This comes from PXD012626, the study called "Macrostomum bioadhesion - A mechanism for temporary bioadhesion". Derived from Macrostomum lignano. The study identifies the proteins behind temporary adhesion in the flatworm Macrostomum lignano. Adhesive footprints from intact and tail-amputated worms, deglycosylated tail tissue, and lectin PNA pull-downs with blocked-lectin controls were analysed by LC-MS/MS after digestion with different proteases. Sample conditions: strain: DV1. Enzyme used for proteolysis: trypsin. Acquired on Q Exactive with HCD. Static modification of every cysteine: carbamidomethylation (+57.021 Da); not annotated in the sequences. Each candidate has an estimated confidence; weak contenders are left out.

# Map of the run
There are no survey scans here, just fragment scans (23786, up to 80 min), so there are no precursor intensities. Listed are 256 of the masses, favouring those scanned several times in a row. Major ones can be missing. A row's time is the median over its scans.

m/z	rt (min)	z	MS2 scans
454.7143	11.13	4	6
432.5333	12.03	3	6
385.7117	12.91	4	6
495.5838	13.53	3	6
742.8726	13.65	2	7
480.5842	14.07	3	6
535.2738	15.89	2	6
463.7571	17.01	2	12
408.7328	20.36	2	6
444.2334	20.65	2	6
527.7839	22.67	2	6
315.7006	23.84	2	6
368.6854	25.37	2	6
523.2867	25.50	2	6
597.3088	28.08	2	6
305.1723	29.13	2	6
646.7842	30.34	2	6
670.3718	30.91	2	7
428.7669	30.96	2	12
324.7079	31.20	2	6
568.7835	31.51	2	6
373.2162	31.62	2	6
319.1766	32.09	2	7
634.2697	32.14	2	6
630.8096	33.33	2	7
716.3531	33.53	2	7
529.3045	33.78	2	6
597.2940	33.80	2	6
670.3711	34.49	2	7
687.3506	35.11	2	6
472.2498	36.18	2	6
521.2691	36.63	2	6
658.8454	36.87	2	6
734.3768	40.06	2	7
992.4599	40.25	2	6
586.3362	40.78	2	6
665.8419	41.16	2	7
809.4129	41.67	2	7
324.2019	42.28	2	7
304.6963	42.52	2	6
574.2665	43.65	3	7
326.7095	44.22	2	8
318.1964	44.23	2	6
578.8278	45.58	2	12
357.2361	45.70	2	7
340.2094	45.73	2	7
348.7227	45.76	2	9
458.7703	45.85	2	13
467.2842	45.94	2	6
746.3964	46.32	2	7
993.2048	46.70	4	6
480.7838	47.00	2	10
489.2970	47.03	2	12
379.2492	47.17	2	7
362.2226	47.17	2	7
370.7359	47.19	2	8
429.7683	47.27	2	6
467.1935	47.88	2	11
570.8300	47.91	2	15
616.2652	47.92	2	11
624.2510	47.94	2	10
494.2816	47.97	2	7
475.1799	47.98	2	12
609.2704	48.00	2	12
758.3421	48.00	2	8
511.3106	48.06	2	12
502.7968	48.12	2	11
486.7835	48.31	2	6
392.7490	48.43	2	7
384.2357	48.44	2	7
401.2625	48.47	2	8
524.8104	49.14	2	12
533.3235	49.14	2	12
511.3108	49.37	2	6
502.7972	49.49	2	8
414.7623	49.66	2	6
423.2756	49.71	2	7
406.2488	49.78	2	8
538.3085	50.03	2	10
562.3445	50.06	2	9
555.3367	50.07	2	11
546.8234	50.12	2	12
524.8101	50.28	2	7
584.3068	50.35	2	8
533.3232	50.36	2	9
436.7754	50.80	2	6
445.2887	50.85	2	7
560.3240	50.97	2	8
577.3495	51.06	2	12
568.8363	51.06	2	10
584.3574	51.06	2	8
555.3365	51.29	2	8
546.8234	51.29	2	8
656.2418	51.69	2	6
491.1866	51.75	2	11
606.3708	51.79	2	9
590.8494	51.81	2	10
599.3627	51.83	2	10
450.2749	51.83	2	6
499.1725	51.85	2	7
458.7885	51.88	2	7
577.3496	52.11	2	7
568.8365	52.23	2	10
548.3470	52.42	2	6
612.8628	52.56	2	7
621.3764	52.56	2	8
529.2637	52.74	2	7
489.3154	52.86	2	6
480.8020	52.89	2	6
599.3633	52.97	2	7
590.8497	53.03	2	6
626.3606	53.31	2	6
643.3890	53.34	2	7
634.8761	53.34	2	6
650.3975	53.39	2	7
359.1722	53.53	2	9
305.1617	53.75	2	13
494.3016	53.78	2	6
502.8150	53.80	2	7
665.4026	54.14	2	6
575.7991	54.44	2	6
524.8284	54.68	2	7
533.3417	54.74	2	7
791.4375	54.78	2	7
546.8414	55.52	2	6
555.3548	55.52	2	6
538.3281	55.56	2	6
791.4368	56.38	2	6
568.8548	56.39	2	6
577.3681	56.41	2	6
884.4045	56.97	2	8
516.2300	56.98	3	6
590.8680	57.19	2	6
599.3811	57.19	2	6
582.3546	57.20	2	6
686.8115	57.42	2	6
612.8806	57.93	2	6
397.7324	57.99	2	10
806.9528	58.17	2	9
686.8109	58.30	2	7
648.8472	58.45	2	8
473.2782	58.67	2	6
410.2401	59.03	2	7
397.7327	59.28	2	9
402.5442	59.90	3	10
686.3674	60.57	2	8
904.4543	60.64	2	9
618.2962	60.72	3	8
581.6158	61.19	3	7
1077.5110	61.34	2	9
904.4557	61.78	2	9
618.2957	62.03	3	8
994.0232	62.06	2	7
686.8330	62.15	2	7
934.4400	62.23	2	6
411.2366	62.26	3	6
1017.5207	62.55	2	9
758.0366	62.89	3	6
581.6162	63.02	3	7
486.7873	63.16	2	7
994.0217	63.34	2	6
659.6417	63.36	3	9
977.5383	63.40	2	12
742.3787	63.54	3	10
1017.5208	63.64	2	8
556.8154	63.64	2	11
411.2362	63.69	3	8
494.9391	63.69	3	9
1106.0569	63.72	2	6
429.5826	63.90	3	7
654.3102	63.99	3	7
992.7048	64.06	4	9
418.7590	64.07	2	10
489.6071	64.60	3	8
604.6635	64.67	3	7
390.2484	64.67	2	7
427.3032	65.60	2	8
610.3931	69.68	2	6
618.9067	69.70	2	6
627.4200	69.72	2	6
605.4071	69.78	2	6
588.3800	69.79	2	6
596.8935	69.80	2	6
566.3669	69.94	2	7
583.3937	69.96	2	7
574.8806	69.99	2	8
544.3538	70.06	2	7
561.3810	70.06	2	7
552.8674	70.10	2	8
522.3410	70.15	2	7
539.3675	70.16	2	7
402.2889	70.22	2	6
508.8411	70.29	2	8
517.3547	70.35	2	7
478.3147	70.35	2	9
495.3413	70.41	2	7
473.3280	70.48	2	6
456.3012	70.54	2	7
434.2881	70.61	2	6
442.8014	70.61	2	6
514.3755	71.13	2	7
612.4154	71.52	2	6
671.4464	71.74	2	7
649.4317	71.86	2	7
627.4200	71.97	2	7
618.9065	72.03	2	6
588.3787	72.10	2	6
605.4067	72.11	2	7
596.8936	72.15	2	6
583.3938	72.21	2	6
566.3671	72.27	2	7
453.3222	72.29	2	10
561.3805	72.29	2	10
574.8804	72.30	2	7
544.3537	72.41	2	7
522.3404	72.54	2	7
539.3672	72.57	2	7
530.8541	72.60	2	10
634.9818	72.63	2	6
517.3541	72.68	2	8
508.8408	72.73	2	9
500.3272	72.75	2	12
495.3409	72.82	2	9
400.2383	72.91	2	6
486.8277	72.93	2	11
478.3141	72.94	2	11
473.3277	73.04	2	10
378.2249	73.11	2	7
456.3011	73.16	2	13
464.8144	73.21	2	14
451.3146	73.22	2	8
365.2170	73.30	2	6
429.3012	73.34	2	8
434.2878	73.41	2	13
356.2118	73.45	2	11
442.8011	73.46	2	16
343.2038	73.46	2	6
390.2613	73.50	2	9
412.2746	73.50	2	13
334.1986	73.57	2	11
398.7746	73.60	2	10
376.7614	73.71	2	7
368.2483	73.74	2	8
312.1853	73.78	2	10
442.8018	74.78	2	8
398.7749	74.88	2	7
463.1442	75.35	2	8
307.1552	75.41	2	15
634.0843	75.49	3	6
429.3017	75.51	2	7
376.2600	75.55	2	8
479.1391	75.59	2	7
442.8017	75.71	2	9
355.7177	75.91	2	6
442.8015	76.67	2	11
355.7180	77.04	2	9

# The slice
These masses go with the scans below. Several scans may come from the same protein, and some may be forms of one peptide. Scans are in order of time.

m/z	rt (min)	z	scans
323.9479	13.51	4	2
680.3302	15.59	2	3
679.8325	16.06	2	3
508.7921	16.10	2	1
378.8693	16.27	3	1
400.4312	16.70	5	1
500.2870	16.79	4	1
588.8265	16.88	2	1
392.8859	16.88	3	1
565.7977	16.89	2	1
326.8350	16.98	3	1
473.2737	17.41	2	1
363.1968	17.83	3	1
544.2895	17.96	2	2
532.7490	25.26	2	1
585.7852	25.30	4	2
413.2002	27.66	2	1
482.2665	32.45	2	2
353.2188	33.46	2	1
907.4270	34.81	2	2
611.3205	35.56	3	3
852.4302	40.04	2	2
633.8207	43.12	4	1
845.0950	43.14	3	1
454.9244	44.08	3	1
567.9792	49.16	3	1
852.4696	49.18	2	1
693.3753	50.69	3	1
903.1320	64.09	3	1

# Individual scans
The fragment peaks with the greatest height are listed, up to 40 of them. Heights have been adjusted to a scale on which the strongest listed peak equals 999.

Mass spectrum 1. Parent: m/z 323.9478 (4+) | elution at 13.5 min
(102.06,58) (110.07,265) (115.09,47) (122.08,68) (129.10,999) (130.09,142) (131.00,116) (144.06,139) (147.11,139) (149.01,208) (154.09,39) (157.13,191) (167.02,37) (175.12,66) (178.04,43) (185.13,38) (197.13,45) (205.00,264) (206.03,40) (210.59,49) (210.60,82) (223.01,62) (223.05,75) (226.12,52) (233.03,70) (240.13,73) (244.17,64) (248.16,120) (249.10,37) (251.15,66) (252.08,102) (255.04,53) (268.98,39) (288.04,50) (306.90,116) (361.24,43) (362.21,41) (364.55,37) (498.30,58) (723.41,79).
Peak labels: 147.11 -> y(1) +K; 248.16 -> y(2) +T; 361.24 -> y(3) +L; 498.30 -> y(4) +H; 723.41 -> y(6) +PQ; 362.21 -> y(6)²⁺; 185.13 -> b(2) +AL; 129.10 -> y(1)-H2O; 130.09 -> y(1)-NH3; 157.13 -> a(2); 102.06 -> imm E; 110.07 -> imm H
Best match: ALKKEPQHLTK
Posterior probability: 99%
From: Uncharacterized protein (BOX15_Mlig013748g2, A0A267DSC0)

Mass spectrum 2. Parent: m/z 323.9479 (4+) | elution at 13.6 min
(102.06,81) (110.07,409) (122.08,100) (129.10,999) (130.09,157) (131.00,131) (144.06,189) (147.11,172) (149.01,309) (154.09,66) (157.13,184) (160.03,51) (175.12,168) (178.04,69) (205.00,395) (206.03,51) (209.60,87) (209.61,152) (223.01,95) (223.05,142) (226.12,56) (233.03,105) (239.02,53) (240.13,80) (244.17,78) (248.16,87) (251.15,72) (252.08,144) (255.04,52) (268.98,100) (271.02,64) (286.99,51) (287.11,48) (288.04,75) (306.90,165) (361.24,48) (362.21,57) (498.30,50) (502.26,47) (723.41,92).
Same precursor as scan 1 and at about the same time. Shared peaks include that scan's y(1), y(2), y(3), y(4), y(6) and y(6)²⁺.
Peak labels: 147.11 -> y(1) +K; 248.16 -> y(2) +T; 361.24 -> y(3) +L; 498.30 -> y(4) +H; 723.41 -> y(6) +PQ; 362.21 -> y(6)²⁺; 129.10 -> y(1)-H2O; 130.09 -> y(1)-NH3; 157.13 -> a(2); 102.06 -> imm E; 110.07 -> imm H
Best match: ALKKEPQHLTK
Posterior probability: 99%
From: Uncharacterized protein (BOX15_Mlig013748g2, A0A267DSC0)

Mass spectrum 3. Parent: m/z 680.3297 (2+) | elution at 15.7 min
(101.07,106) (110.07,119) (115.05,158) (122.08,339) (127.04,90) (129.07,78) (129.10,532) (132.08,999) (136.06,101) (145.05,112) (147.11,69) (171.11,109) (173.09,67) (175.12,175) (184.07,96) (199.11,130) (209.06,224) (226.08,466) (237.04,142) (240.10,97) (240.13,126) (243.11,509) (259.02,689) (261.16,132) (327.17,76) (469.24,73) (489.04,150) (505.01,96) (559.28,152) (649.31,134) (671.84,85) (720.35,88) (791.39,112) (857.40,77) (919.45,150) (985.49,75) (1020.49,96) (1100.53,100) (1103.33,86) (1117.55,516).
Peak labels: 261.16 -> y(2) +KN; 649.31 -> y(6); 720.35 -> y(7) +A; 791.39 -> y(8) +A; 919.45 -> y(10) +GA; 1020.49 -> y(11) +T; 1117.55 -> y(12) +P; 559.28 -> y(12)²⁺; 243.11 -> b(2) +NQ; 115.05 -> y(1)-H2O; 1100.53 -> y(12)-NH3; 226.08 -> b(2)-NH3; 327.17 -> QPT internal; 469.24 -> PTGAAA internal; 101.07 -> imm Q
Best match: NQPTGAAASTAEKN
Posterior probability: 99%
From: Polyadenylate-binding protein (A0A1I8J6W4)

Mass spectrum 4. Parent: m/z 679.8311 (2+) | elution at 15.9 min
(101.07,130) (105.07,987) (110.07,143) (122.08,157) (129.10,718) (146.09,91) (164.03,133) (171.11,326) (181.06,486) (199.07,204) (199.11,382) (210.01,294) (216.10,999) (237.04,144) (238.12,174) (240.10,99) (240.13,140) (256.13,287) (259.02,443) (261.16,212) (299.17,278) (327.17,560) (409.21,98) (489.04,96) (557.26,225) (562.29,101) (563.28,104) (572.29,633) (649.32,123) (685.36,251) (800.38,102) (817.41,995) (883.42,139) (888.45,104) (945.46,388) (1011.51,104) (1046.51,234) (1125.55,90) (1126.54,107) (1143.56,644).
Peak labels: 261.16 -> y(2) +KN; 562.29 -> y(5) +TAE; 649.32 -> y(6) +S; 817.41 -> y(8) +PA; 409.21 -> y(8)²⁺; 888.45 -> y(9) +A; 945.46 -> y(10) +G; 1046.51 -> y(11) +T; 1143.56 -> y(12) +P; 572.29 -> y(12)²⁺; 216.10 -> b(2) +SQ; 800.38 -> y(8)-NH3; 1125.55 -> y(12)-H2O; 1126.54 -> y(12)-NH3; 563.28 -> y(12)-H2O²⁺; 199.07 -> b(2)-NH3; 171.11 -> PT-CO internal; 199.11 -> PT internal; 238.12 -> PTG-H2O internal; 240.13 -> APA internal; 256.13 -> PTG internal; 327.17 -> QPT internal; 557.26 -> PASTAE internal; 101.07 -> imm Q
Best match: SQPTGAPASTAEKN
Posterior probability: 99%
From: a variant or close relative of Polyadenylate-binding protein (A0A1I8J6W4)

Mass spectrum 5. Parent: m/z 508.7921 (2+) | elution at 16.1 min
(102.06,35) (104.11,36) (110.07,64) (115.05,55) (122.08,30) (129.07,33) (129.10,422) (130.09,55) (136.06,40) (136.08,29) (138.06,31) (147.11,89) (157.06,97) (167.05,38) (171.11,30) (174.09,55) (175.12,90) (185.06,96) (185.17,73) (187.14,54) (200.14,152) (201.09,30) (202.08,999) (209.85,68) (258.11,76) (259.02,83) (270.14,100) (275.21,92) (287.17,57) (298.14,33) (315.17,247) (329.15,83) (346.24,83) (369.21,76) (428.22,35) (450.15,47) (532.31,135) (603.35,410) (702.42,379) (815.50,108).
Peak labels: 147.11 -> y(1) +K; 275.21 -> y(2) +K; 346.24 -> y(3) +A; 532.31 -> y(5) +GE; 603.35 -> y(6) +A; 702.42 -> y(7) +V; 815.50 -> y(8) +I; 202.08 -> b(2) +SN; 315.17 -> b(3) +I; 129.10 -> y(1)-H2O; 130.09 -> y(1)-NH3; 185.06 -> b(2)-NH3; 298.14 -> b(3)-NH3; 174.09 -> a(2); 287.17 -> a(3); 129.07 -> AG internal; 171.11 -> VA internal; 200.14 -> AK internal; 201.09 -> EA internal; 258.11 -> AGE internal; 329.15 -> AGEA internal; 102.06 -> imm E
Best match: SNIVAGEAKK
Posterior probability: 99%
From: Propionyl-CoA carboxylase alpha chain, mitochondrial (BOX15_Mlig032858g2, A0A267H633)

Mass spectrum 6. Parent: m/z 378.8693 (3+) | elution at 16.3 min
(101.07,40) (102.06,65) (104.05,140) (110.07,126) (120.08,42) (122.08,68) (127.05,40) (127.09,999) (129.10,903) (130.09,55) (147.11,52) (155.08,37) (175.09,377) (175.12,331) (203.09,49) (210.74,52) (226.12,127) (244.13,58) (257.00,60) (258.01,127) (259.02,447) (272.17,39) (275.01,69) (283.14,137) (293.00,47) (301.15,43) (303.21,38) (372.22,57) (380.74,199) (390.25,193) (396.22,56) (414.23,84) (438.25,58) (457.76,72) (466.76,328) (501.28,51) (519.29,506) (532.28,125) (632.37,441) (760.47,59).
Peak labels: 175.12 -> y(1) +R; 303.21 -> y(2) +K; 390.25 -> y(3) +S; 519.29 -> y(4) +E; 632.37 -> y(5) +I; 760.47 -> y(6) +K; 380.74 -> y(6)²⁺; 438.25 -> y(7)²⁺ +D; 466.76 -> y(8)²⁺ +G; 532.28 -> y(9)²⁺ +M; 203.09 -> b(2) +AM; 501.28 -> y(4)-H2O; 372.22 -> y(6)-NH3²⁺; 457.76 -> y(8)-H2O²⁺; 175.09 -> a(2); 244.13 -> DK internal; 301.15 -> GDK internal; 414.23 -> GDKI internal; 102.06 -> imm E; 104.05 -> imm M
Best match: AMGDKIESKR
Posterior probability: 99%
From: Propionyl-CoA carboxylase alpha chain, mitochondrial (BOX15_Mlig032858g2, A0A267H633)

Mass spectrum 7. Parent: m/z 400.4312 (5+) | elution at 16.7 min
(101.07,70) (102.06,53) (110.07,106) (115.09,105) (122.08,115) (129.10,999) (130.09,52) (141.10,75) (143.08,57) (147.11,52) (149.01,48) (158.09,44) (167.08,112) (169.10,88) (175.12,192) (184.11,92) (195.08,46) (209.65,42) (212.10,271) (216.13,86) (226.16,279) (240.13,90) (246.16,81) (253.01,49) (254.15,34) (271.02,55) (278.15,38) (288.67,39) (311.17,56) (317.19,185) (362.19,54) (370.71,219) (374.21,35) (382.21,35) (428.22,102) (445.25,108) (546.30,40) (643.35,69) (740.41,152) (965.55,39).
Peak labels: 175.12 -> y(1) +R; 246.16 -> y(2) +A; 317.19 -> y(3) +A; 445.25 -> y(4) +Q; 546.30 -> y(5) +T; 643.35 -> y(6) +P; 740.41 -> y(7) +P; 370.71 -> y(7)²⁺; 965.55 -> y(9) +PK; 212.10 -> b(2) +PN; 374.21 -> b(8)²⁺; 158.09 -> y(1)-NH3; 428.22 -> y(4)-NH3; 362.19 -> y(7)-NH3²⁺; 195.08 -> b(2)-NH3; 184.11 -> a(2); 240.13 -> PAA internal; 311.17 -> PAAA internal; 382.21 -> PAAAA internal; 101.07 -> imm Q
Best match: PNPKPAAAASKPKPPTQAAR
Posterior probability: 99%
From: Uncharacterized protein (BOX15_Mlig007387g1, A0A267EGK1)

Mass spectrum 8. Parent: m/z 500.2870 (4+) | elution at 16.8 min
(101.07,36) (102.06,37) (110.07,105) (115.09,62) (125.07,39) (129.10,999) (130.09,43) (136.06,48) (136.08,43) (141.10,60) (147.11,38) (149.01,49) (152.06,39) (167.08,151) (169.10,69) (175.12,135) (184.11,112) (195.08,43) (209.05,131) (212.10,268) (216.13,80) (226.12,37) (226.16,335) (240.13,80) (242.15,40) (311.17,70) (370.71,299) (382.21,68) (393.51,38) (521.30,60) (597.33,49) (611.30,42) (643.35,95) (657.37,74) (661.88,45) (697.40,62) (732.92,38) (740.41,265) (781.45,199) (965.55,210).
The same neutral mass as scan 7, in a different charge state and at about the same time. Recurring here: scan 7's b(2), y(1), y(6), y(7), y(7)²⁺ and y(9).
Peak labels: 175.12 -> y(1) +R; 643.35 -> y(6); 740.41 -> y(7) +P; 370.71 -> y(7)²⁺; 965.55 -> y(9) +PK; 661.88 -> y(13)²⁺; 697.40 -> y(14)²⁺ +A; 732.92 -> y(15)²⁺ +A; 781.45 -> y(16)²⁺ +P; 521.30 -> y(16)³⁺; 212.10 -> b(2) +PN; 195.08 -> b(2)-NH3; 184.11 -> a(2); 240.13 -> PAA internal; 311.17 -> PAAA internal; 382.21 -> PAAAA internal; 101.07 -> imm Q
Best match: PNPKPAAAASKPKPPTQAAR
Posterior probability: 90%
From: Uncharacterized protein (BOX15_Mlig007387g1, A0A267EGK1)

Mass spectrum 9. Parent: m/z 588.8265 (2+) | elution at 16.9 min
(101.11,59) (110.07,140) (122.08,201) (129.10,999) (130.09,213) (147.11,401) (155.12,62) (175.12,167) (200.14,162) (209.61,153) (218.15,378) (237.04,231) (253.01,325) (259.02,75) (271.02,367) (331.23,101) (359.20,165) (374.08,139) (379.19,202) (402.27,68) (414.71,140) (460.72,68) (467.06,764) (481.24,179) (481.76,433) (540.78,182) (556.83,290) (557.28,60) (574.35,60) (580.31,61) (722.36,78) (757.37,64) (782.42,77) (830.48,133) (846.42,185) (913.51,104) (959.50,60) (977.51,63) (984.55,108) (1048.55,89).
Peak labels: 147.11 -> y(1) +K; 218.15 -> y(2) +A; 331.23 -> y(3) +L; 402.27 -> y(4) +A; 574.35 -> y(6) +AT; 830.48 -> y(9) +GAQ; 977.51 -> y(10) +M[Oxidation]; 1048.55 -> y(11) +A; 200.14 -> b(2) +KA; 846.42 -> b(9); 959.50 -> b(10) +L; 129.10 -> y(1)-H2O; 130.09 -> y(1)-NH3; 913.51 -> y(10)-CH4SO; 984.55 -> y(11)-CH4SO; 757.37 -> b(8)-H2O; 379.19 -> b(8)-H2O²⁺; 782.42 -> b(9)-CH4SO; 414.71 -> b(9)-H2O²⁺; 101.11 -> a(1); 556.83 -> p-CH4SO²⁺; 580.31 -> p-NH3²⁺
Best match: KAM[Oxidation]GAQATALAK
Posterior probability: 99%
From: Propionyl-CoA carboxylase alpha chain, mitochondrial (BOX15_Mlig032858g2, A0A267H633)

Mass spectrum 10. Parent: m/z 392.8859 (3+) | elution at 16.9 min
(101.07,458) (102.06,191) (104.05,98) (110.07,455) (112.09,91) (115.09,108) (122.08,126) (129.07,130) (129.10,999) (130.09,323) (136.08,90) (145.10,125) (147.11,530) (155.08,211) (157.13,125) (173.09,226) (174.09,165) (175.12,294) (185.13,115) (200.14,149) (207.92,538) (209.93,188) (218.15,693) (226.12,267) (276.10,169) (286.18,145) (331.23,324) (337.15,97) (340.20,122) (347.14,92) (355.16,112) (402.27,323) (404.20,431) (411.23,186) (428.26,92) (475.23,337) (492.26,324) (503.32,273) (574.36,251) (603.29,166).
Same neutral mass as scan 9, at another charge and at about the same time. The peaks in common include scan 9's b(2), y(1), y(2), y(3), y(4) and y(6).
Peak labels: 147.11 -> y(1) +K; 218.15 -> y(2) +A; 331.23 -> y(3) +L; 402.27 -> y(4) +A; 503.32 -> y(5) +T; 574.36 -> y(6) +A; 200.14 -> b(2) +KA; 174.09 -> b(3)²⁺ +M[Oxidation]; 404.20 -> b(4) +G; 475.23 -> b(5) +A; 603.29 -> b(6) +Q; 129.10 -> y(1)-H2O; 130.09 -> y(1)-NH3; 340.20 -> b(4)-CH4SO; 411.23 -> b(5)-CH4SO; 129.07 -> GA internal; 145.10 -> AT-CO internal; 155.08 -> AT-H2O internal; 157.13 -> AL-CO internal; 173.09 -> AT internal; 185.13 -> AL internal; 276.10 -> AM[Oxidation]G internal; 286.18 -> TAL internal; 347.14 -> AM[Oxidation]GA internal; 101.07 -> imm Q; 104.05 -> imm M
Best match: KAM[Oxidation]GAQATALAK
Posterior probability: 99%
From: Propionyl-CoA carboxylase alpha chain, mitochondrial (BOX15_Mlig032858g2, A0A267H633)

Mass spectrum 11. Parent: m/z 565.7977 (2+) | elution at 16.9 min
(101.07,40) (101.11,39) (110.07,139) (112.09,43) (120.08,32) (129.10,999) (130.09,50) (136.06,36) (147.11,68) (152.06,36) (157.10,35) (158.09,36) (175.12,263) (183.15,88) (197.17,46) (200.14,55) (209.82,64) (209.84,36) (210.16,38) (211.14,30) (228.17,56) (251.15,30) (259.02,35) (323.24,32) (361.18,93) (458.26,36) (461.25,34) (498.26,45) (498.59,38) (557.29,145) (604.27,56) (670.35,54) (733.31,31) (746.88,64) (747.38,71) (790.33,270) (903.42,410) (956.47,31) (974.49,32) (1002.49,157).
Peak labels: 175.12 -> y(1) +R; 361.18 -> y(3) +AD; 604.27 -> y(5) +QD; 733.31 -> y(6) +E; 790.33 -> y(7) +G; 903.42 -> y(8) +I; 1002.49 -> y(9) +V; 228.17 -> b(2) +KV; 956.47 -> b(9); 158.09 -> y(1)-NH3; 210.16 -> b(2)-H2O; 211.14 -> b(2)-NH3; 323.24 -> b(3)-H2O; 101.11 -> a(1); 101.07 -> imm Q; 112.09 -> imm R-NH3
Best match: KVIGEQDADR
Posterior probability: 90%
From: CRAL-TRIO domain-containing protein (A0A1I8GWT8)

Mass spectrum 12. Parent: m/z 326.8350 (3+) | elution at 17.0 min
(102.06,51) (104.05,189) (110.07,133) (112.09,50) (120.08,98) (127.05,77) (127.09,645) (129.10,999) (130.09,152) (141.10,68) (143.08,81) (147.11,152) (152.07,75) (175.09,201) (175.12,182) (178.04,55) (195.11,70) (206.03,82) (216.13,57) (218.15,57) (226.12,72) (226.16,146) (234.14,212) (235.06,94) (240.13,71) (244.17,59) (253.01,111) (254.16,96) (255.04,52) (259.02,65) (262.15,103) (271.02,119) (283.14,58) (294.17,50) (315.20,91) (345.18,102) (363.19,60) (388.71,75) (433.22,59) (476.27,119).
Against scan 6, this peptide measures about 156.10 Da lighter. Moved by the same mass, divided by the ion's charge: that scan's y(2) to 147.11 (y(1) here), y(3) to 234.14 (y(2) here), y(4) to 363.19 (y(3) here), y(5) to 476.27 (y(4) here), y(8)²⁺ to 388.71 (y(7)²⁺ here).
Peak labels: 147.11 -> y(1) +K; 234.14 -> y(2) +S; 363.19 -> y(3) +E; 476.27 -> y(4) +I; 388.71 -> y(7)²⁺ +GDK; 129.10 -> y(1)-H2O; 130.09 -> y(1)-NH3; 216.13 -> y(2)-H2O; 345.18 -> y(3)-H2O; 294.17 -> y(5)-NH3²⁺; 175.09 -> a(2); 102.06 -> imm E; 104.05 -> imm M
Best match: AMGDKIESK
Posterior probability: 99%
From: Propionyl-CoA carboxylase alpha chain, mitochondrial (BOX15_Mlig032858g2, A0A267H633)

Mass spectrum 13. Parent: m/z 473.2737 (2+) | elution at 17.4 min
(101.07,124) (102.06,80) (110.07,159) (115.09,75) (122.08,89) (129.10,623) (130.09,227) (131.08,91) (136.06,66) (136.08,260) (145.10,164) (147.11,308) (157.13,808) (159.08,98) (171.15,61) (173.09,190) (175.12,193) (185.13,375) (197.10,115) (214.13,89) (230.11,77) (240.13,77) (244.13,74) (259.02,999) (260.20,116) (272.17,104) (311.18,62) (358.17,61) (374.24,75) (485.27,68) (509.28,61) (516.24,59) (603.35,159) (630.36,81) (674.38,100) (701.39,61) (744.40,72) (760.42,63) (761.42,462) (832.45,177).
Peak labels: 147.11 -> y(1) +K; 374.24 -> y(3) +QV; 603.35 -> y(5) +TQ; 674.38 -> y(6) +A; 761.42 -> y(7) +S; 832.45 -> y(8) +A; 185.13 -> b(2) +LA; 129.10 -> y(1)-H2O; 130.09 -> y(1)-NH3; 485.27 -> y(4)-NH3; 157.13 -> a(2); 230.11 -> ASA internal; 358.17 -> TQQ internal; 101.07 -> imm Q
Best match: LASATQQVK
Posterior probability: 99%
From: Uncharacterized protein (BOX15_Mlig013748g2, A0A267DSC0)

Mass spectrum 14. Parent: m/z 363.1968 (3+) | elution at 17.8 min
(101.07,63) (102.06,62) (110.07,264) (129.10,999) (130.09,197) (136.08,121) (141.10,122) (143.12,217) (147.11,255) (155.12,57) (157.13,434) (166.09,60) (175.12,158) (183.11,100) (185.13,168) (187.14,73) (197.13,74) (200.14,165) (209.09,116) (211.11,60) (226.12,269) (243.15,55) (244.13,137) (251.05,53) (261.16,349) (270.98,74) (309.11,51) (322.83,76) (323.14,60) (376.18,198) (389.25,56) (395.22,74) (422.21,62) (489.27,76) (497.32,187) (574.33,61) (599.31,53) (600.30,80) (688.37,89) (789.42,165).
Peak labels: 147.11 -> y(1) +K; 261.16 -> y(2) +N; 376.18 -> y(3) +D; 489.27 -> y(4) +I; 599.31 -> b(5); 129.10 -> y(1)-H2O; 130.09 -> y(1)-NH3; 243.15 -> y(2)-H2O; 244.13 -> y(2)-NH3; 600.30 -> y(5)-NH3; 422.21 -> y(7)-NH3²⁺; 211.11 -> b(2)-NH3; 200.14 -> a(2); 101.07 -> imm Q
Best match: NLDKQIDNK
Posterior probability: 99%
From: Polyadenylate-binding protein (A0A1I8J6W4)
Probable co-eluting peptide: IALTNNANKK, charge 3, m/z 362.88; its peaks: 185.13 -> b(2); 389.25 -> y(3); 574.33 -> y(5); 688.37 -> y(6); 789.42 -> y(7)

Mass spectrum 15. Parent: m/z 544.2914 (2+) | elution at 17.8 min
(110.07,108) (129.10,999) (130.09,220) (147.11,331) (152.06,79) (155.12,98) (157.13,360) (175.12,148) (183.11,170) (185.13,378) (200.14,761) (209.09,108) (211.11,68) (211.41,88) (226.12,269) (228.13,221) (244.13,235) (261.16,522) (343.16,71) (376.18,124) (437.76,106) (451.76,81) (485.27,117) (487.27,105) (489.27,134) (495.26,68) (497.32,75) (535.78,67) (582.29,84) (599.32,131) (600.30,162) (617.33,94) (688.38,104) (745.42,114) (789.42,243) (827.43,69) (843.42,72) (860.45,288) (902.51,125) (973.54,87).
The same neutral mass as scan 14, in a different charge state and at about the same time. Shared peaks include scan 14's b(5), y(1), y(2), y(3) and y(4).
Peak labels: 147.11 -> y(1) +K; 261.16 -> y(2) +N; 376.18 -> y(3) +D; 489.27 -> y(4) +I; 617.33 -> y(5) +Q; 745.42 -> y(6) +K; 860.45 -> y(7) +D; 487.27 -> y(8)²⁺ +L; 228.13 -> b(2) +NL; 343.16 -> b(3) +D; 599.32 -> b(5) +KQ; 827.43 -> b(7) +ID; 129.10 -> y(1)-H2O; 130.09 -> y(1)-NH3; 244.13 -> y(2)-NH3; 600.30 -> y(5)-NH3; 843.42 -> y(7)-NH3; 211.11 -> b(2)-NH3; 582.29 -> b(5)-NH3; 200.14 -> a(2); 535.78 -> p-NH3²⁺; 485.27 -> LDKQ internal
Best match: NLDKQIDNK
Posterior probability: 99%
From: Polyadenylate-binding protein (A0A1I8J6W4)

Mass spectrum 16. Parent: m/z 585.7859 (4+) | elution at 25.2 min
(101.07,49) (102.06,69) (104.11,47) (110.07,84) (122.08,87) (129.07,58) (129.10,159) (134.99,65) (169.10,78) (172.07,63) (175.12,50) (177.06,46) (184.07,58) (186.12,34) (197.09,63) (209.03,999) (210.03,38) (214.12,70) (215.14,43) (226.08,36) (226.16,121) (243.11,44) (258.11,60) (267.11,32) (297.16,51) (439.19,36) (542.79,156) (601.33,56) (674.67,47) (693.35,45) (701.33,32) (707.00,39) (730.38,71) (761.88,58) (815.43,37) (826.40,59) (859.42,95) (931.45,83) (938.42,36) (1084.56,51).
Peak labels: no ion series assigned
Best match: unknown

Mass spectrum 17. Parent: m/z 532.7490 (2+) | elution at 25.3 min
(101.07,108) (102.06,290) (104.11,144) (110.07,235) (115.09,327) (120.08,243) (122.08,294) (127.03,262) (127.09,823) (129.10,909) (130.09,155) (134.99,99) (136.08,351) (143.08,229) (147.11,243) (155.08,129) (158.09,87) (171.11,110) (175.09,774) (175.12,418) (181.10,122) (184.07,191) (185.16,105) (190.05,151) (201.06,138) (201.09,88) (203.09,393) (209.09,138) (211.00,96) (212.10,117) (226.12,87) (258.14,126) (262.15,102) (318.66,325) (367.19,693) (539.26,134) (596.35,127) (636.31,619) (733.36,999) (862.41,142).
Peak labels: 175.12 -> y(1) +R; 262.15 -> y(2) +S; 539.26 -> y(4) +NY; 636.31 -> y(5) +P; 318.66 -> y(5)²⁺; 733.36 -> y(6) +P; 367.19 -> y(6)²⁺; 862.41 -> y(7) +E; 203.09 -> b(2) +AM; 158.09 -> y(1)-NH3; 175.09 -> a(2); 212.10 -> PN internal; 102.06 -> imm E; 136.08 -> imm Y
Best match: AMEPPNYSR
Posterior probability: 90%
From: RRM domain-containing protein (A0A1I8JHD9)

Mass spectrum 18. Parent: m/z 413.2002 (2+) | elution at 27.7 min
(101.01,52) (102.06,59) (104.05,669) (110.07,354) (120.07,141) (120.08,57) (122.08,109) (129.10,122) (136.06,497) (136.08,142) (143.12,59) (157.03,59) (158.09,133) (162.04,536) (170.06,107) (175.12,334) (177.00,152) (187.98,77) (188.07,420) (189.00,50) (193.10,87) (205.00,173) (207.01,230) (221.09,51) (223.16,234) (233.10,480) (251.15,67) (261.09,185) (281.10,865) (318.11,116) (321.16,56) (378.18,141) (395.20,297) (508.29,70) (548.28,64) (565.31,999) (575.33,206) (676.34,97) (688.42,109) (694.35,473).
Peak labels: 175.12 -> y(1) +R; 395.20 -> y(3) +GY; 508.29 -> y(4) +I; 565.31 -> y(5) +G; 694.35 -> y(6) +E; 261.09 -> b(2) +ME; 318.11 -> b(3) +G; 158.09 -> y(1)-NH3; 321.16 -> y(2)-NH3; 378.18 -> y(3)-NH3; 548.28 -> y(5)-NH3; 676.34 -> y(6)-H2O; 233.10 -> a(2); 193.10 -> GY-CO internal; 221.09 -> GY internal; 102.06 -> imm E; 104.05 -> imm M; 136.08 -> imm Y
Best match: MEGIGYR
Posterior probability: 99%
From: Pacifastin domain-containing protein (BOX15_Mlig003398g3, A0A267H8S7)

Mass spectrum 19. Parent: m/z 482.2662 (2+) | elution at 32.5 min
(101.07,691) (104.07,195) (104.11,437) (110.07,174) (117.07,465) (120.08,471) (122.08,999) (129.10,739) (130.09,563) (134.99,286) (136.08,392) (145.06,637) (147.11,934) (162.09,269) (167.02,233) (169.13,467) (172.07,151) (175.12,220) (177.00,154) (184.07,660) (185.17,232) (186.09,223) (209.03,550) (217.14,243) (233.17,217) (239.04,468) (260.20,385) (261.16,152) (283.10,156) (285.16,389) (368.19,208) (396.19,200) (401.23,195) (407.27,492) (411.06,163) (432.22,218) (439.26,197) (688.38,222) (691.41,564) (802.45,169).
Peak labels: 147.11 -> y(1) +K; 260.20 -> y(2) +I; 407.27 -> y(3) +F; 691.41 -> y(6) +GNI; 145.06 -> b(2) +SG; 129.10 -> y(1)-H2O; 130.09 -> y(1)-NH3; 802.45 -> y(7)-NH3; 117.07 -> a(2); 285.16 -> GNI internal; 432.22 -> GNIF internal; 101.07 -> imm Q; 120.08 -> imm F
Best match: SGQGNIFIK
Posterior probability: 99%
From: Polyadenylate-binding protein (A0A1I8J6W4)

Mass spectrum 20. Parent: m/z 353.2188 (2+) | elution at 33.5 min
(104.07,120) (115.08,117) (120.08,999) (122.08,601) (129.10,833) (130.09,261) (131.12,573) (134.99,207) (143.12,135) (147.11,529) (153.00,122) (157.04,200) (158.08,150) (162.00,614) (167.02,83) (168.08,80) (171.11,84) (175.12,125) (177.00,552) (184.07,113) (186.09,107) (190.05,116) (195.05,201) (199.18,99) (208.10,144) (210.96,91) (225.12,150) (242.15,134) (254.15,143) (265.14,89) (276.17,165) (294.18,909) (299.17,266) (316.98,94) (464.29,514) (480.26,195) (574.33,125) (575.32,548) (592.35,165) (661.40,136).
Peak labels: 147.11 -> y(1) +K; 464.29 -> y(4) +LFG; 592.35 -> y(6) +GA; 171.11 -> b(2) +IG; 242.15 -> b(3) +A; 129.10 -> y(1)-H2O; 130.09 -> y(1)-NH3; 575.32 -> y(6)-NH3; 143.12 -> a(2); 120.08 -> imm F
Best match: IGALFGK
Posterior probability: 30%
From: ABCA2 (A0A1I8GZ96), if the peptide is right

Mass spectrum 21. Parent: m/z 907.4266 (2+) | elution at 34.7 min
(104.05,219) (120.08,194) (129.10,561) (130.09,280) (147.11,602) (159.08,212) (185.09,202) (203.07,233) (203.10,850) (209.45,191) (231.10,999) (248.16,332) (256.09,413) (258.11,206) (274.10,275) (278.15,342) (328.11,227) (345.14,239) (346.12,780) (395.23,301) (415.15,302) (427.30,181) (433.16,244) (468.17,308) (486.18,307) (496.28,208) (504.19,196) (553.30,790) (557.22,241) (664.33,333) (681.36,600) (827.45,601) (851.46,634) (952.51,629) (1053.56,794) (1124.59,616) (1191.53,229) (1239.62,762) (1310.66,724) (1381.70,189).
Peak labels: 147.11 -> y(1) +K; 248.16 -> y(2) +T; 395.23 -> y(3) +F; 496.28 -> y(4) +T; 553.30 -> y(5) +G; 681.36 -> y(6) +Q; 851.46 -> y(8) +GI; 952.51 -> y(9) +T; 1053.56 -> y(10) +T; 1124.59 -> y(11) +A; 1239.62 -> y(12) +D; 1310.66 -> y(13) +A; 1381.70 -> y(14) +A; 231.10 -> b(2) +TE; 346.12 -> b(3) +D; 433.16 -> b(4) +S; 504.19 -> b(5) +A; 129.10 -> y(1)-H2O; 130.09 -> y(1)-NH3; 664.33 -> y(6)-NH3; 328.11 -> b(3)-H2O; 415.15 -> b(4)-H2O; 486.18 -> b(5)-H2O; 557.22 -> b(6)-H2O; 203.10 -> a(2); 159.08 -> SA internal; 203.07 -> DS internal; 256.09 -> DSA-H2O internal; 258.11 -> AAD internal; 274.10 -> DSA internal; 345.14 -> DSAA internal; 120.08 -> imm F
Best match: TEDSAADATTGIQGTFTK
Posterior probability: 99%
From: CRAL-TRIO domain-containing protein (A0A1I8GWT8)

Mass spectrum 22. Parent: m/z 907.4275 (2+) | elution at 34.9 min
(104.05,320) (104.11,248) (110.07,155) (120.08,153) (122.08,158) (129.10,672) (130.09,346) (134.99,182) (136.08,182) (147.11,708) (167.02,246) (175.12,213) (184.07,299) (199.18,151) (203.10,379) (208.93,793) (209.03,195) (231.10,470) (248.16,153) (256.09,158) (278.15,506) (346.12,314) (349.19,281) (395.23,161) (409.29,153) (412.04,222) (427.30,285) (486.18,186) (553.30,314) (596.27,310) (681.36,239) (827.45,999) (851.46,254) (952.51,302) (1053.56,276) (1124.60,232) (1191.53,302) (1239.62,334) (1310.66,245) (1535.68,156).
The same precursor as scan 21 and at about the same time. The peaks in common include that scan's y(5), y(6), y(8), y(9), y(10), y(11), y(12) and y(13).
Peak labels: 147.11 -> y(1) +K; 248.16 -> y(2) +T; 395.23 -> y(3) +F; 553.30 -> y(5) +GT; 681.36 -> y(6) +Q; 851.46 -> y(8) +GI; 952.51 -> y(9) +T; 1053.56 -> y(10) +T; 1124.60 -> y(11) +A; 1239.62 -> y(12) +D; 1310.66 -> y(13) +A; 231.10 -> b(2) +TE; 346.12 -> b(3) +D; 129.10 -> y(1)-H2O; 130.09 -> y(1)-NH3; 486.18 -> b(5)-H2O; 203.10 -> a(2); 120.08 -> imm F
Best match: TEDSAADATTGIQGTFTK
Posterior probability: 99%
From: CRAL-TRIO domain-containing protein (A0A1I8GWT8)

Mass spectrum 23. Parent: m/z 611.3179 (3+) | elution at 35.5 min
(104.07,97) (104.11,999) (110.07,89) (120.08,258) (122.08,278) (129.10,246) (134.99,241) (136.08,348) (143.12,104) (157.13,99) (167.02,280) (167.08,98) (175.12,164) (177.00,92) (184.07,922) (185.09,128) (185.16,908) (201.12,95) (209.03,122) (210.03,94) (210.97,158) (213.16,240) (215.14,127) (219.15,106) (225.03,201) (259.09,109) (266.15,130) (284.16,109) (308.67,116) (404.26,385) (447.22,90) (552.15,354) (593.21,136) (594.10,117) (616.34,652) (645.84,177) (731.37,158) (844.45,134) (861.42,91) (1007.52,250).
Peak labels: 404.26 -> y(3) +TRK; 616.34 -> y(5) +PD; 308.67 -> y(5)²⁺; 731.37 -> y(6) +D; 844.45 -> y(7) +I; 1007.52 -> y(8) +Y; 645.84 -> y(11)²⁺ +PSV; 213.16 -> b(2) +VI; 129.10 -> y(1)-H2O; 185.16 -> a(2); 266.15 -> PSV-H2O internal; 284.16 -> PSV internal; 447.22 -> PSVY internal; 136.08 -> imm Y
Best match: VIEEAPSVYIDPDTRK
Posterior probability: 90%
From: Propionyl-CoA carboxylase alpha chain, mitochondrial (BOX15_Mlig032858g2, A0A267H633)

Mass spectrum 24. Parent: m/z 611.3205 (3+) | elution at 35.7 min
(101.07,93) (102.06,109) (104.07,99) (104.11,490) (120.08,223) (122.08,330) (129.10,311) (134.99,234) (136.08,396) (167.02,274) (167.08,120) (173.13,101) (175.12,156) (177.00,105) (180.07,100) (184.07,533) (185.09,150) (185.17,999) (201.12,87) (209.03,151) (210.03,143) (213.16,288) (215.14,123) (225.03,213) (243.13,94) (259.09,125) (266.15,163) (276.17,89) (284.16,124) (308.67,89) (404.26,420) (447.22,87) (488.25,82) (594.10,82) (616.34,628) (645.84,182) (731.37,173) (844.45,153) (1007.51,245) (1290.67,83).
Same precursor as scan 23 and at about the same time. Shared peaks include scan 23's b(2), y(3), y(5), y(5)²⁺, y(6), y(7), y(8) and y(11)²⁺.
Peak labels: 404.26 -> y(3) +TRK; 616.34 -> y(5) +PD; 308.67 -> y(5)²⁺; 731.37 -> y(6) +D; 844.45 -> y(7) +I; 1007.51 -> y(8) +Y; 1290.67 -> y(11) +PSV; 645.84 -> y(11)²⁺; 213.16 -> b(2) +VI; 129.10 -> y(1)-H2O; 185.17 -> a(2); 167.08 -> PS-H2O internal; 185.09 -> PS internal; 215.14 -> IE-CO internal; 243.13 -> IE internal; 259.09 -> EE internal; 266.15 -> PSV-H2O internal; 284.16 -> PSV internal; 447.22 -> PSVY internal; 102.06 -> imm E; 136.08 -> imm Y
Best match: VIEEAPSVYIDPDTRK
Posterior probability: 90%
From: Propionyl-CoA carboxylase alpha chain, mitochondrial (BOX15_Mlig032858g2, A0A267H633)

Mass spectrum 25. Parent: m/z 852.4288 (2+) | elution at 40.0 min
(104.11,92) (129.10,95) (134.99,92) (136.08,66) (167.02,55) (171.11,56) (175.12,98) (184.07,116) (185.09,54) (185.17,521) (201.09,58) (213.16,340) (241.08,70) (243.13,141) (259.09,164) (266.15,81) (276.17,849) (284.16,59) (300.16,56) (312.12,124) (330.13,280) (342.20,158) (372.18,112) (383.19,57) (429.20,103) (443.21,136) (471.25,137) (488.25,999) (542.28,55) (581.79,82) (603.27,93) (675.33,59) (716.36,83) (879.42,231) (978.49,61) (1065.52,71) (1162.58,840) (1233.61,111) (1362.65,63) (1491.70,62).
Relative to scan 23, the neutral mass is about 128.09 Da lighter. Shared peaks include scan 23's b(2). Shifted by that mass: that scan's y(3) to 276.17 (y(2) here), y(5) to 488.25 (y(4) here), y(6) to 603.27 (y(5) here), y(7) to 716.36 (y(6) here), y(8) to 879.42 (y(7) here).
Peak labels: 175.12 -> y(1) +R; 276.17 -> y(2) +T; 488.25 -> y(4) +PD; 603.27 -> y(5) +D; 716.36 -> y(6) +I; 879.42 -> y(7) +Y; 978.49 -> y(8) +V; 1065.52 -> y(9) +S; 1162.58 -> y(10) +P; 581.79 -> y(10)²⁺; 1233.61 -> y(11) +A; 1362.65 -> y(12) +E; 1491.70 -> y(13) +E; 213.16 -> b(2) +VI; 342.20 -> b(3) +E; 471.25 -> b(4) +E; 542.28 -> b(5) +A; 185.17 -> a(2); 185.09 -> PS internal; 201.09 -> EA internal; 241.08 -> EE-H2O internal; 243.13 -> IE internal; 259.09 -> EE internal; 266.15 -> PSV-H2O internal; 284.16 -> PSV internal; 312.12 -> EEA-H2O internal; 330.13 -> EEA internal; 372.18 -> IEE internal; 443.21 -> IEEA internal; 675.33 -> PSVYID internal; 136.08 -> imm Y
Best match: VIEEAPSVYIDPDTR
Posterior probability: 99%
From: Propionyl-CoA carboxylase alpha chain, mitochondrial (BOX15_Mlig032858g2, A0A267H633)

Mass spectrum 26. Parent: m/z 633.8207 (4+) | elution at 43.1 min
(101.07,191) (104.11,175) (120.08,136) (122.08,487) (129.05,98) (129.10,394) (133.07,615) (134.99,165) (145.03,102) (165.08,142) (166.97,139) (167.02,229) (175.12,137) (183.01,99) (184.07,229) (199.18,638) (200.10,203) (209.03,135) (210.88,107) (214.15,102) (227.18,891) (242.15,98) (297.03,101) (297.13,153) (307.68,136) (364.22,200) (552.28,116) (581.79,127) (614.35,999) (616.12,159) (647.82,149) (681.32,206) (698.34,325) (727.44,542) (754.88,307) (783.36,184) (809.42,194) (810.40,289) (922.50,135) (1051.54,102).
Peak labels: 175.12 -> y(1) +R; 552.28 -> y(4) +EFT; 681.32 -> y(5) +E; 809.42 -> y(6) +K; 922.50 -> y(7) +L; 1051.54 -> y(8) +E; 647.82 -> y(10)²⁺ +DQ; 698.34 -> y(11)²⁺ +T; 754.88 -> y(12)²⁺ +L; 200.10 -> b(2) +AQ; 783.36 -> b(7); 581.79 -> y(9)-NH3²⁺; 810.40 -> y(13)-NH3²⁺; 101.07 -> imm Q; 120.08 -> imm F
Best match: AQKPDDQLQLTDQELKEEFTR
Posterior probability: 99%
From: Uncharacterized protein (BOX15_Mlig007387g1, A0A267EGK1)

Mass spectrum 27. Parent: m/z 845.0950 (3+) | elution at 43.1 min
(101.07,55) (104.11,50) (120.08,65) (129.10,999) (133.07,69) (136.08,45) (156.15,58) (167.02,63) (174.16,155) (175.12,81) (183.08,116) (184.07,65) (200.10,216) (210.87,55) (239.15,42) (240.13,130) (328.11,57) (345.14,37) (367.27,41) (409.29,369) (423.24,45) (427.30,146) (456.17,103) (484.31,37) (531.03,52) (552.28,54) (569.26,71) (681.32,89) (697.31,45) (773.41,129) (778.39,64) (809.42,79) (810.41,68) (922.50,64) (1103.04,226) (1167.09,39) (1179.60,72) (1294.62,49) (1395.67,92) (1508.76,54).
Peak labels: 175.12 -> y(1) +R; 423.24 -> y(3) +FT; 552.28 -> y(4) +E; 681.32 -> y(5) +E; 809.42 -> y(6) +K; 922.50 -> y(7) +L; 1179.60 -> y(9) +QE; 1294.62 -> y(10) +D; 1395.67 -> y(11) +T; 1508.76 -> y(12) +L; 1103.04 -> y(18)²⁺; 1167.09 -> y(19)²⁺ +K; 778.39 -> y(19)³⁺; 200.10 -> b(2) +AQ; 810.41 -> y(13)-NH3²⁺; 183.08 -> b(2)-NH3; 328.11 -> PDD internal; 345.14 -> TDQ internal; 456.17 -> PDDQ internal; 569.26 -> PDDQL internal; 697.31 -> PDDQLQ internal; 101.07 -> imm Q; 120.08 -> imm F
Best match: AQKPDDQLQLTDQELKEEFTR isolated at M+1
Posterior probability: 99%
From: Uncharacterized protein (BOX15_Mlig007387g1, A0A267EGK1)

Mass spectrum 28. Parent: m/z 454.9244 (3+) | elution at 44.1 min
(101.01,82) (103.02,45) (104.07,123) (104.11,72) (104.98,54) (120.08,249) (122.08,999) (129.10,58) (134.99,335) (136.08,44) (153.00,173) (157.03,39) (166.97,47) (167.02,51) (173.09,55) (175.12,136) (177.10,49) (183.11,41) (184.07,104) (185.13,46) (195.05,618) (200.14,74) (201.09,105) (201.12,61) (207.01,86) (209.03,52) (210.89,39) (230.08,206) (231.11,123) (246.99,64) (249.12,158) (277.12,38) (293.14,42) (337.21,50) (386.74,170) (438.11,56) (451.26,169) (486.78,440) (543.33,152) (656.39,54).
Peak labels: no ion series assigned
Best match: none found

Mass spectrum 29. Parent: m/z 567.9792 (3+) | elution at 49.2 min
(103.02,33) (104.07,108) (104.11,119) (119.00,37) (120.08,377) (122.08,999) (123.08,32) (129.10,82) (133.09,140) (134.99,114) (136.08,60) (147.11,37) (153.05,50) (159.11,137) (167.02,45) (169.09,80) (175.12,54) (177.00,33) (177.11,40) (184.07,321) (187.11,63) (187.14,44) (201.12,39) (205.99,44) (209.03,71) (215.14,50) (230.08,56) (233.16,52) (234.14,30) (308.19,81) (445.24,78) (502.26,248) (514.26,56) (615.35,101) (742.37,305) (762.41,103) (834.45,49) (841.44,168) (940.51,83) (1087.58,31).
Peak labels: 147.11 -> y(1) +K; 234.14 -> y(2) +S; 445.24 -> y(4) +PN; 502.26 -> y(5) +G; 615.35 -> y(6) +L; 762.41 -> y(7) +F; 514.26 -> b(4); 742.37 -> b(6) +LD; 841.44 -> b(7) +V; 940.51 -> b(8) +V; 1087.58 -> b(9) +F; 129.10 -> y(1)-H2O; 120.08 -> imm F
Best match: RLEDLDVVFLGPNSK
Posterior probability: 99%
From: Propionyl-CoA carboxylase alpha chain, mitochondrial (BOX15_Mlig032858g2, A0A267H633)

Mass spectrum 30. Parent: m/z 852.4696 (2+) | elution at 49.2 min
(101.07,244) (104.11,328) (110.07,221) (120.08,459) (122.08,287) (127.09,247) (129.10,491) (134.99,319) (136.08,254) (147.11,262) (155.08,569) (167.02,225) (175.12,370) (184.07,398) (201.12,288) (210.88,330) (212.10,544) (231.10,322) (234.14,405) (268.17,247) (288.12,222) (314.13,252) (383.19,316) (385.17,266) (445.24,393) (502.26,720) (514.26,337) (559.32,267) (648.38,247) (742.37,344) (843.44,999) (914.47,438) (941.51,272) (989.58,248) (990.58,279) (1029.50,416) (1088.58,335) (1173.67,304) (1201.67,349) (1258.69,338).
Peak labels: 147.11 -> y(1) +K; 234.14 -> y(2) +S; 445.24 -> y(4) +PN; 502.26 -> y(5) +G; 514.26 -> b(4); 742.37 -> b(6) +LD; 129.10 -> y(1)-H2O; 268.17 -> LGP internal; 120.08 -> imm F
Best match: RLEDLDVVFLGPNSK isolated at M+2
Posterior probability: 80%
From: Propionyl-CoA carboxylase alpha chain, mitochondrial (BOX15_Mlig032858g2, A0A267H633), if the peptide is right

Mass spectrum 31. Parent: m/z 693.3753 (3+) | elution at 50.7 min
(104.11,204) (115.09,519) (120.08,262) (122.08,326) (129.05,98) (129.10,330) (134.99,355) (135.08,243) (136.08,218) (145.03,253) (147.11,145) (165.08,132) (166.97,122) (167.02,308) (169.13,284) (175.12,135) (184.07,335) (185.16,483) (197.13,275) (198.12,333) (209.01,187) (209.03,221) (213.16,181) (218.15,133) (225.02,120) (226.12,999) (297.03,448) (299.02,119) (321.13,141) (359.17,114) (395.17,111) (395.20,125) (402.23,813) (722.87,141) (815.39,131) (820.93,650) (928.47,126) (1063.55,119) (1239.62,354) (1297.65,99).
Peak labels: 147.11 -> y(1) +K; 218.15 -> y(2) +A; 402.23 -> y(4) +PS; 1063.55 -> y(9); 1297.65 -> y(11) +SF; 722.87 -> y(12)²⁺ +F; 820.93 -> y(14)²⁺ +PV; 213.16 -> b(2) +LV; 129.10 -> y(1)-H2O; 185.16 -> a(2); 120.08 -> imm F; 136.08 -> imm Y
Best match: LVPQPVFSFYLNRDPSAK
Posterior probability: 90%
From: Uncharacterized protein (BOX15_Mlig006455g3, A0A267DDF3)

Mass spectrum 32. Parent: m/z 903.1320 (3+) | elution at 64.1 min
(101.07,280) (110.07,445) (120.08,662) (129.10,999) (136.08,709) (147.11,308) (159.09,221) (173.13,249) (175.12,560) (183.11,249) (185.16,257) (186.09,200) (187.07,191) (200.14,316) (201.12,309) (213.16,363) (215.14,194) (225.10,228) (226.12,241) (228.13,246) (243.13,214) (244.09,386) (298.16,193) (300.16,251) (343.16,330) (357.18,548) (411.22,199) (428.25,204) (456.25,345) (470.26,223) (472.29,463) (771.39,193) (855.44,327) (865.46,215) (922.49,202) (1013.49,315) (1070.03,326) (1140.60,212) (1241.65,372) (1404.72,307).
Peak labels: 175.12 -> y(1) +R; 472.29 -> y(4) +PVT; 1140.60 -> y(10); 1241.65 -> y(11) +T; 1404.72 -> y(12) +Y; 771.39 -> y(13)²⁺ +H; 855.44 -> y(15)²⁺ +PA; 1013.49 -> y(19)²⁺; 1070.03 -> y(20)²⁺ +L; 343.16 -> b(4); 456.25 -> b(5) +L; 228.13 -> y(4)-NH3²⁺; 129.10 -> a(2); 428.25 -> a(5); 173.13 -> VT-CO internal; 183.11 -> VT-H2O internal; 187.07 -> GE internal; 201.12 -> VT internal; 215.14 -> EL-CO internal; 243.13 -> EL internal; 244.09 -> GGE internal; 300.16 -> GEL internal; 357.18 -> GGEL internal; 110.07 -> imm H; 120.08 -> imm F; 136.08 -> imm Y
Best match: VGGELILGGSDPAHYTGSFTYLPVTR
Posterior probability: 90%
From: Uncharacterized protein (BOX15_Mlig006455g3, A0A267DDF3)

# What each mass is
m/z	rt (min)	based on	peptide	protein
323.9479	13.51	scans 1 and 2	ALKKEPQHLTK	Uncharacterized protein (A0A267DSC0)
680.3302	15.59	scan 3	NQPTGAAASTAEKN	Polyadenylate-binding protein (A0A1I8J6W4)
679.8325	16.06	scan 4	SQPTGAPASTAEKN	a variant or close relative of Polyadenylate-binding protein (A0A1I8J6W4)
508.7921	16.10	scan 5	SNIVAGEAKK	Propionyl-CoA carboxylase alpha chain, mitochondrial (A0A267H633)
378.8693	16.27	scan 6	AMGDKIESKR	Propionyl-CoA carboxylase alpha chain, mitochondrial (A0A267H633)
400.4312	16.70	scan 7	PNPKPAAAASKPKPPTQAAR	Uncharacterized protein (A0A267EGK1)
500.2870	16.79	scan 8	PNPKPAAAASKPKPPTQAAR	Uncharacterized protein (A0A267EGK1)
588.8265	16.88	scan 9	KAM[Oxidation]GAQATALAK	Propionyl-CoA carboxylase alpha chain, mitochondrial (A0A267H633)
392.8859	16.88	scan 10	KAM[Oxidation]GAQATALAK	Propionyl-CoA carboxylase alpha chain, mitochondrial (A0A267H633)
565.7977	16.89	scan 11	KVIGEQDADR	CRAL-TRIO domain-containing protein (A0A1I8GWT8)
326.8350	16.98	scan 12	AMGDKIESK	Propionyl-CoA carboxylase alpha chain, mitochondrial (A0A267H633)
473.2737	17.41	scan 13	LASATQQVK	Uncharacterized protein (A0A267DSC0)
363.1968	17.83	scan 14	NLDKQIDNK	Polyadenylate-binding protein (A0A1I8J6W4)
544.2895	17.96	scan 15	NLDKQIDNK	Polyadenylate-binding protein (A0A1I8J6W4)
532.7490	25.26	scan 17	AMEPPNYSR	RRM domain-containing protein (A0A1I8JHD9)
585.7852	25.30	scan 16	no label	-
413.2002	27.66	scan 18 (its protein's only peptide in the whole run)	MEGIGYR	Pacifastin domain-containing protein (A0A267H8S7) (rests on one peptide)
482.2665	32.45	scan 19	SGQGNIFIK	Polyadenylate-binding protein (A0A1I8J6W4)
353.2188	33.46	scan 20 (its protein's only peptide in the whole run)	IGALFGK (only a guess)	ABCA2 (A0A1I8GZ96), if the peptide is right (rests on one peptide)
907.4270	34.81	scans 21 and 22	TEDSAADATTGIQGTFTK	CRAL-TRIO domain-containing protein (A0A1I8GWT8)
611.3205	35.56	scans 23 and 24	VIEEAPSVYIDPDTRK	Propionyl-CoA carboxylase alpha chain, mitochondrial (A0A267H633)
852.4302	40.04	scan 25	VIEEAPSVYIDPDTR	Propionyl-CoA carboxylase alpha chain, mitochondrial (A0A267H633)
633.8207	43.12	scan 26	AQKPDDQLQLTDQELKEEFTR	Uncharacterized protein (A0A267EGK1)
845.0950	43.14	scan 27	AQKPDDQLQLTDQELKEEFTR isolated at M+1	Uncharacterized protein (A0A267EGK1)
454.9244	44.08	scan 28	no label	-
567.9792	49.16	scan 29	RLEDLDVVFLGPNSK	Propionyl-CoA carboxylase alpha chain, mitochondrial (A0A267H633)
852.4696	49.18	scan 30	RLEDLDVVFLGPNSK isolated at M+2 (uncertain)	Propionyl-CoA carboxylase alpha chain, mitochondrial (A0A267H633), if the peptide is right
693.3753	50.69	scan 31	LVPQPVFSFYLNRDPSAK	Uncharacterized protein (A0A267DDF3)
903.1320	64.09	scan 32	VGGELILGGSDPAHYTGSFTYLPVTR	Uncharacterized protein (A0A267DDF3)

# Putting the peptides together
- Scans 1, 2 and 13: 2 peptides of Uncharacterized protein (BOX15_Mlig013748g2, A0A267DSC0). These scans cover residues 84-92 and 154-164 of its 430 residues.
- Scans 3, 4, 14, 15 and 19: 4 peptides of Polyadenylate-binding protein (A0A1I8J6W4) or of its close relatives.
- Scans 5, 6, 9, 10, 12, 23, 24, 25 and 29: 7 peptides of Propionyl-CoA carboxylase alpha chain, mitochondrial (BOX15_Mlig032858g2, A0A267H633). These scans cover residues 139-153, 157-166, 283-309 and 533-542 of its 719 residues. Scan 30 may belong here too.
- Scans 7, 8, 26 and 27: 2 peptides of Uncharacterized protein (BOX15_Mlig007387g1, A0A267EGK1). These scans cover residues 2-21 and 48-68 of its 669 residues.
- Scans 11, 21 and 22: 2 peptides of CRAL-TRIO domain-containing protein (A0A1I8GWT8). These scans cover residues 271-280 and 978-995 of its 997 residues.
- Scans 31 and 32: 2 peptides of Uncharacterized protein (BOX15_Mlig006455g3, A0A267DDF3). These scans cover residues 206-249 of its 421 residues.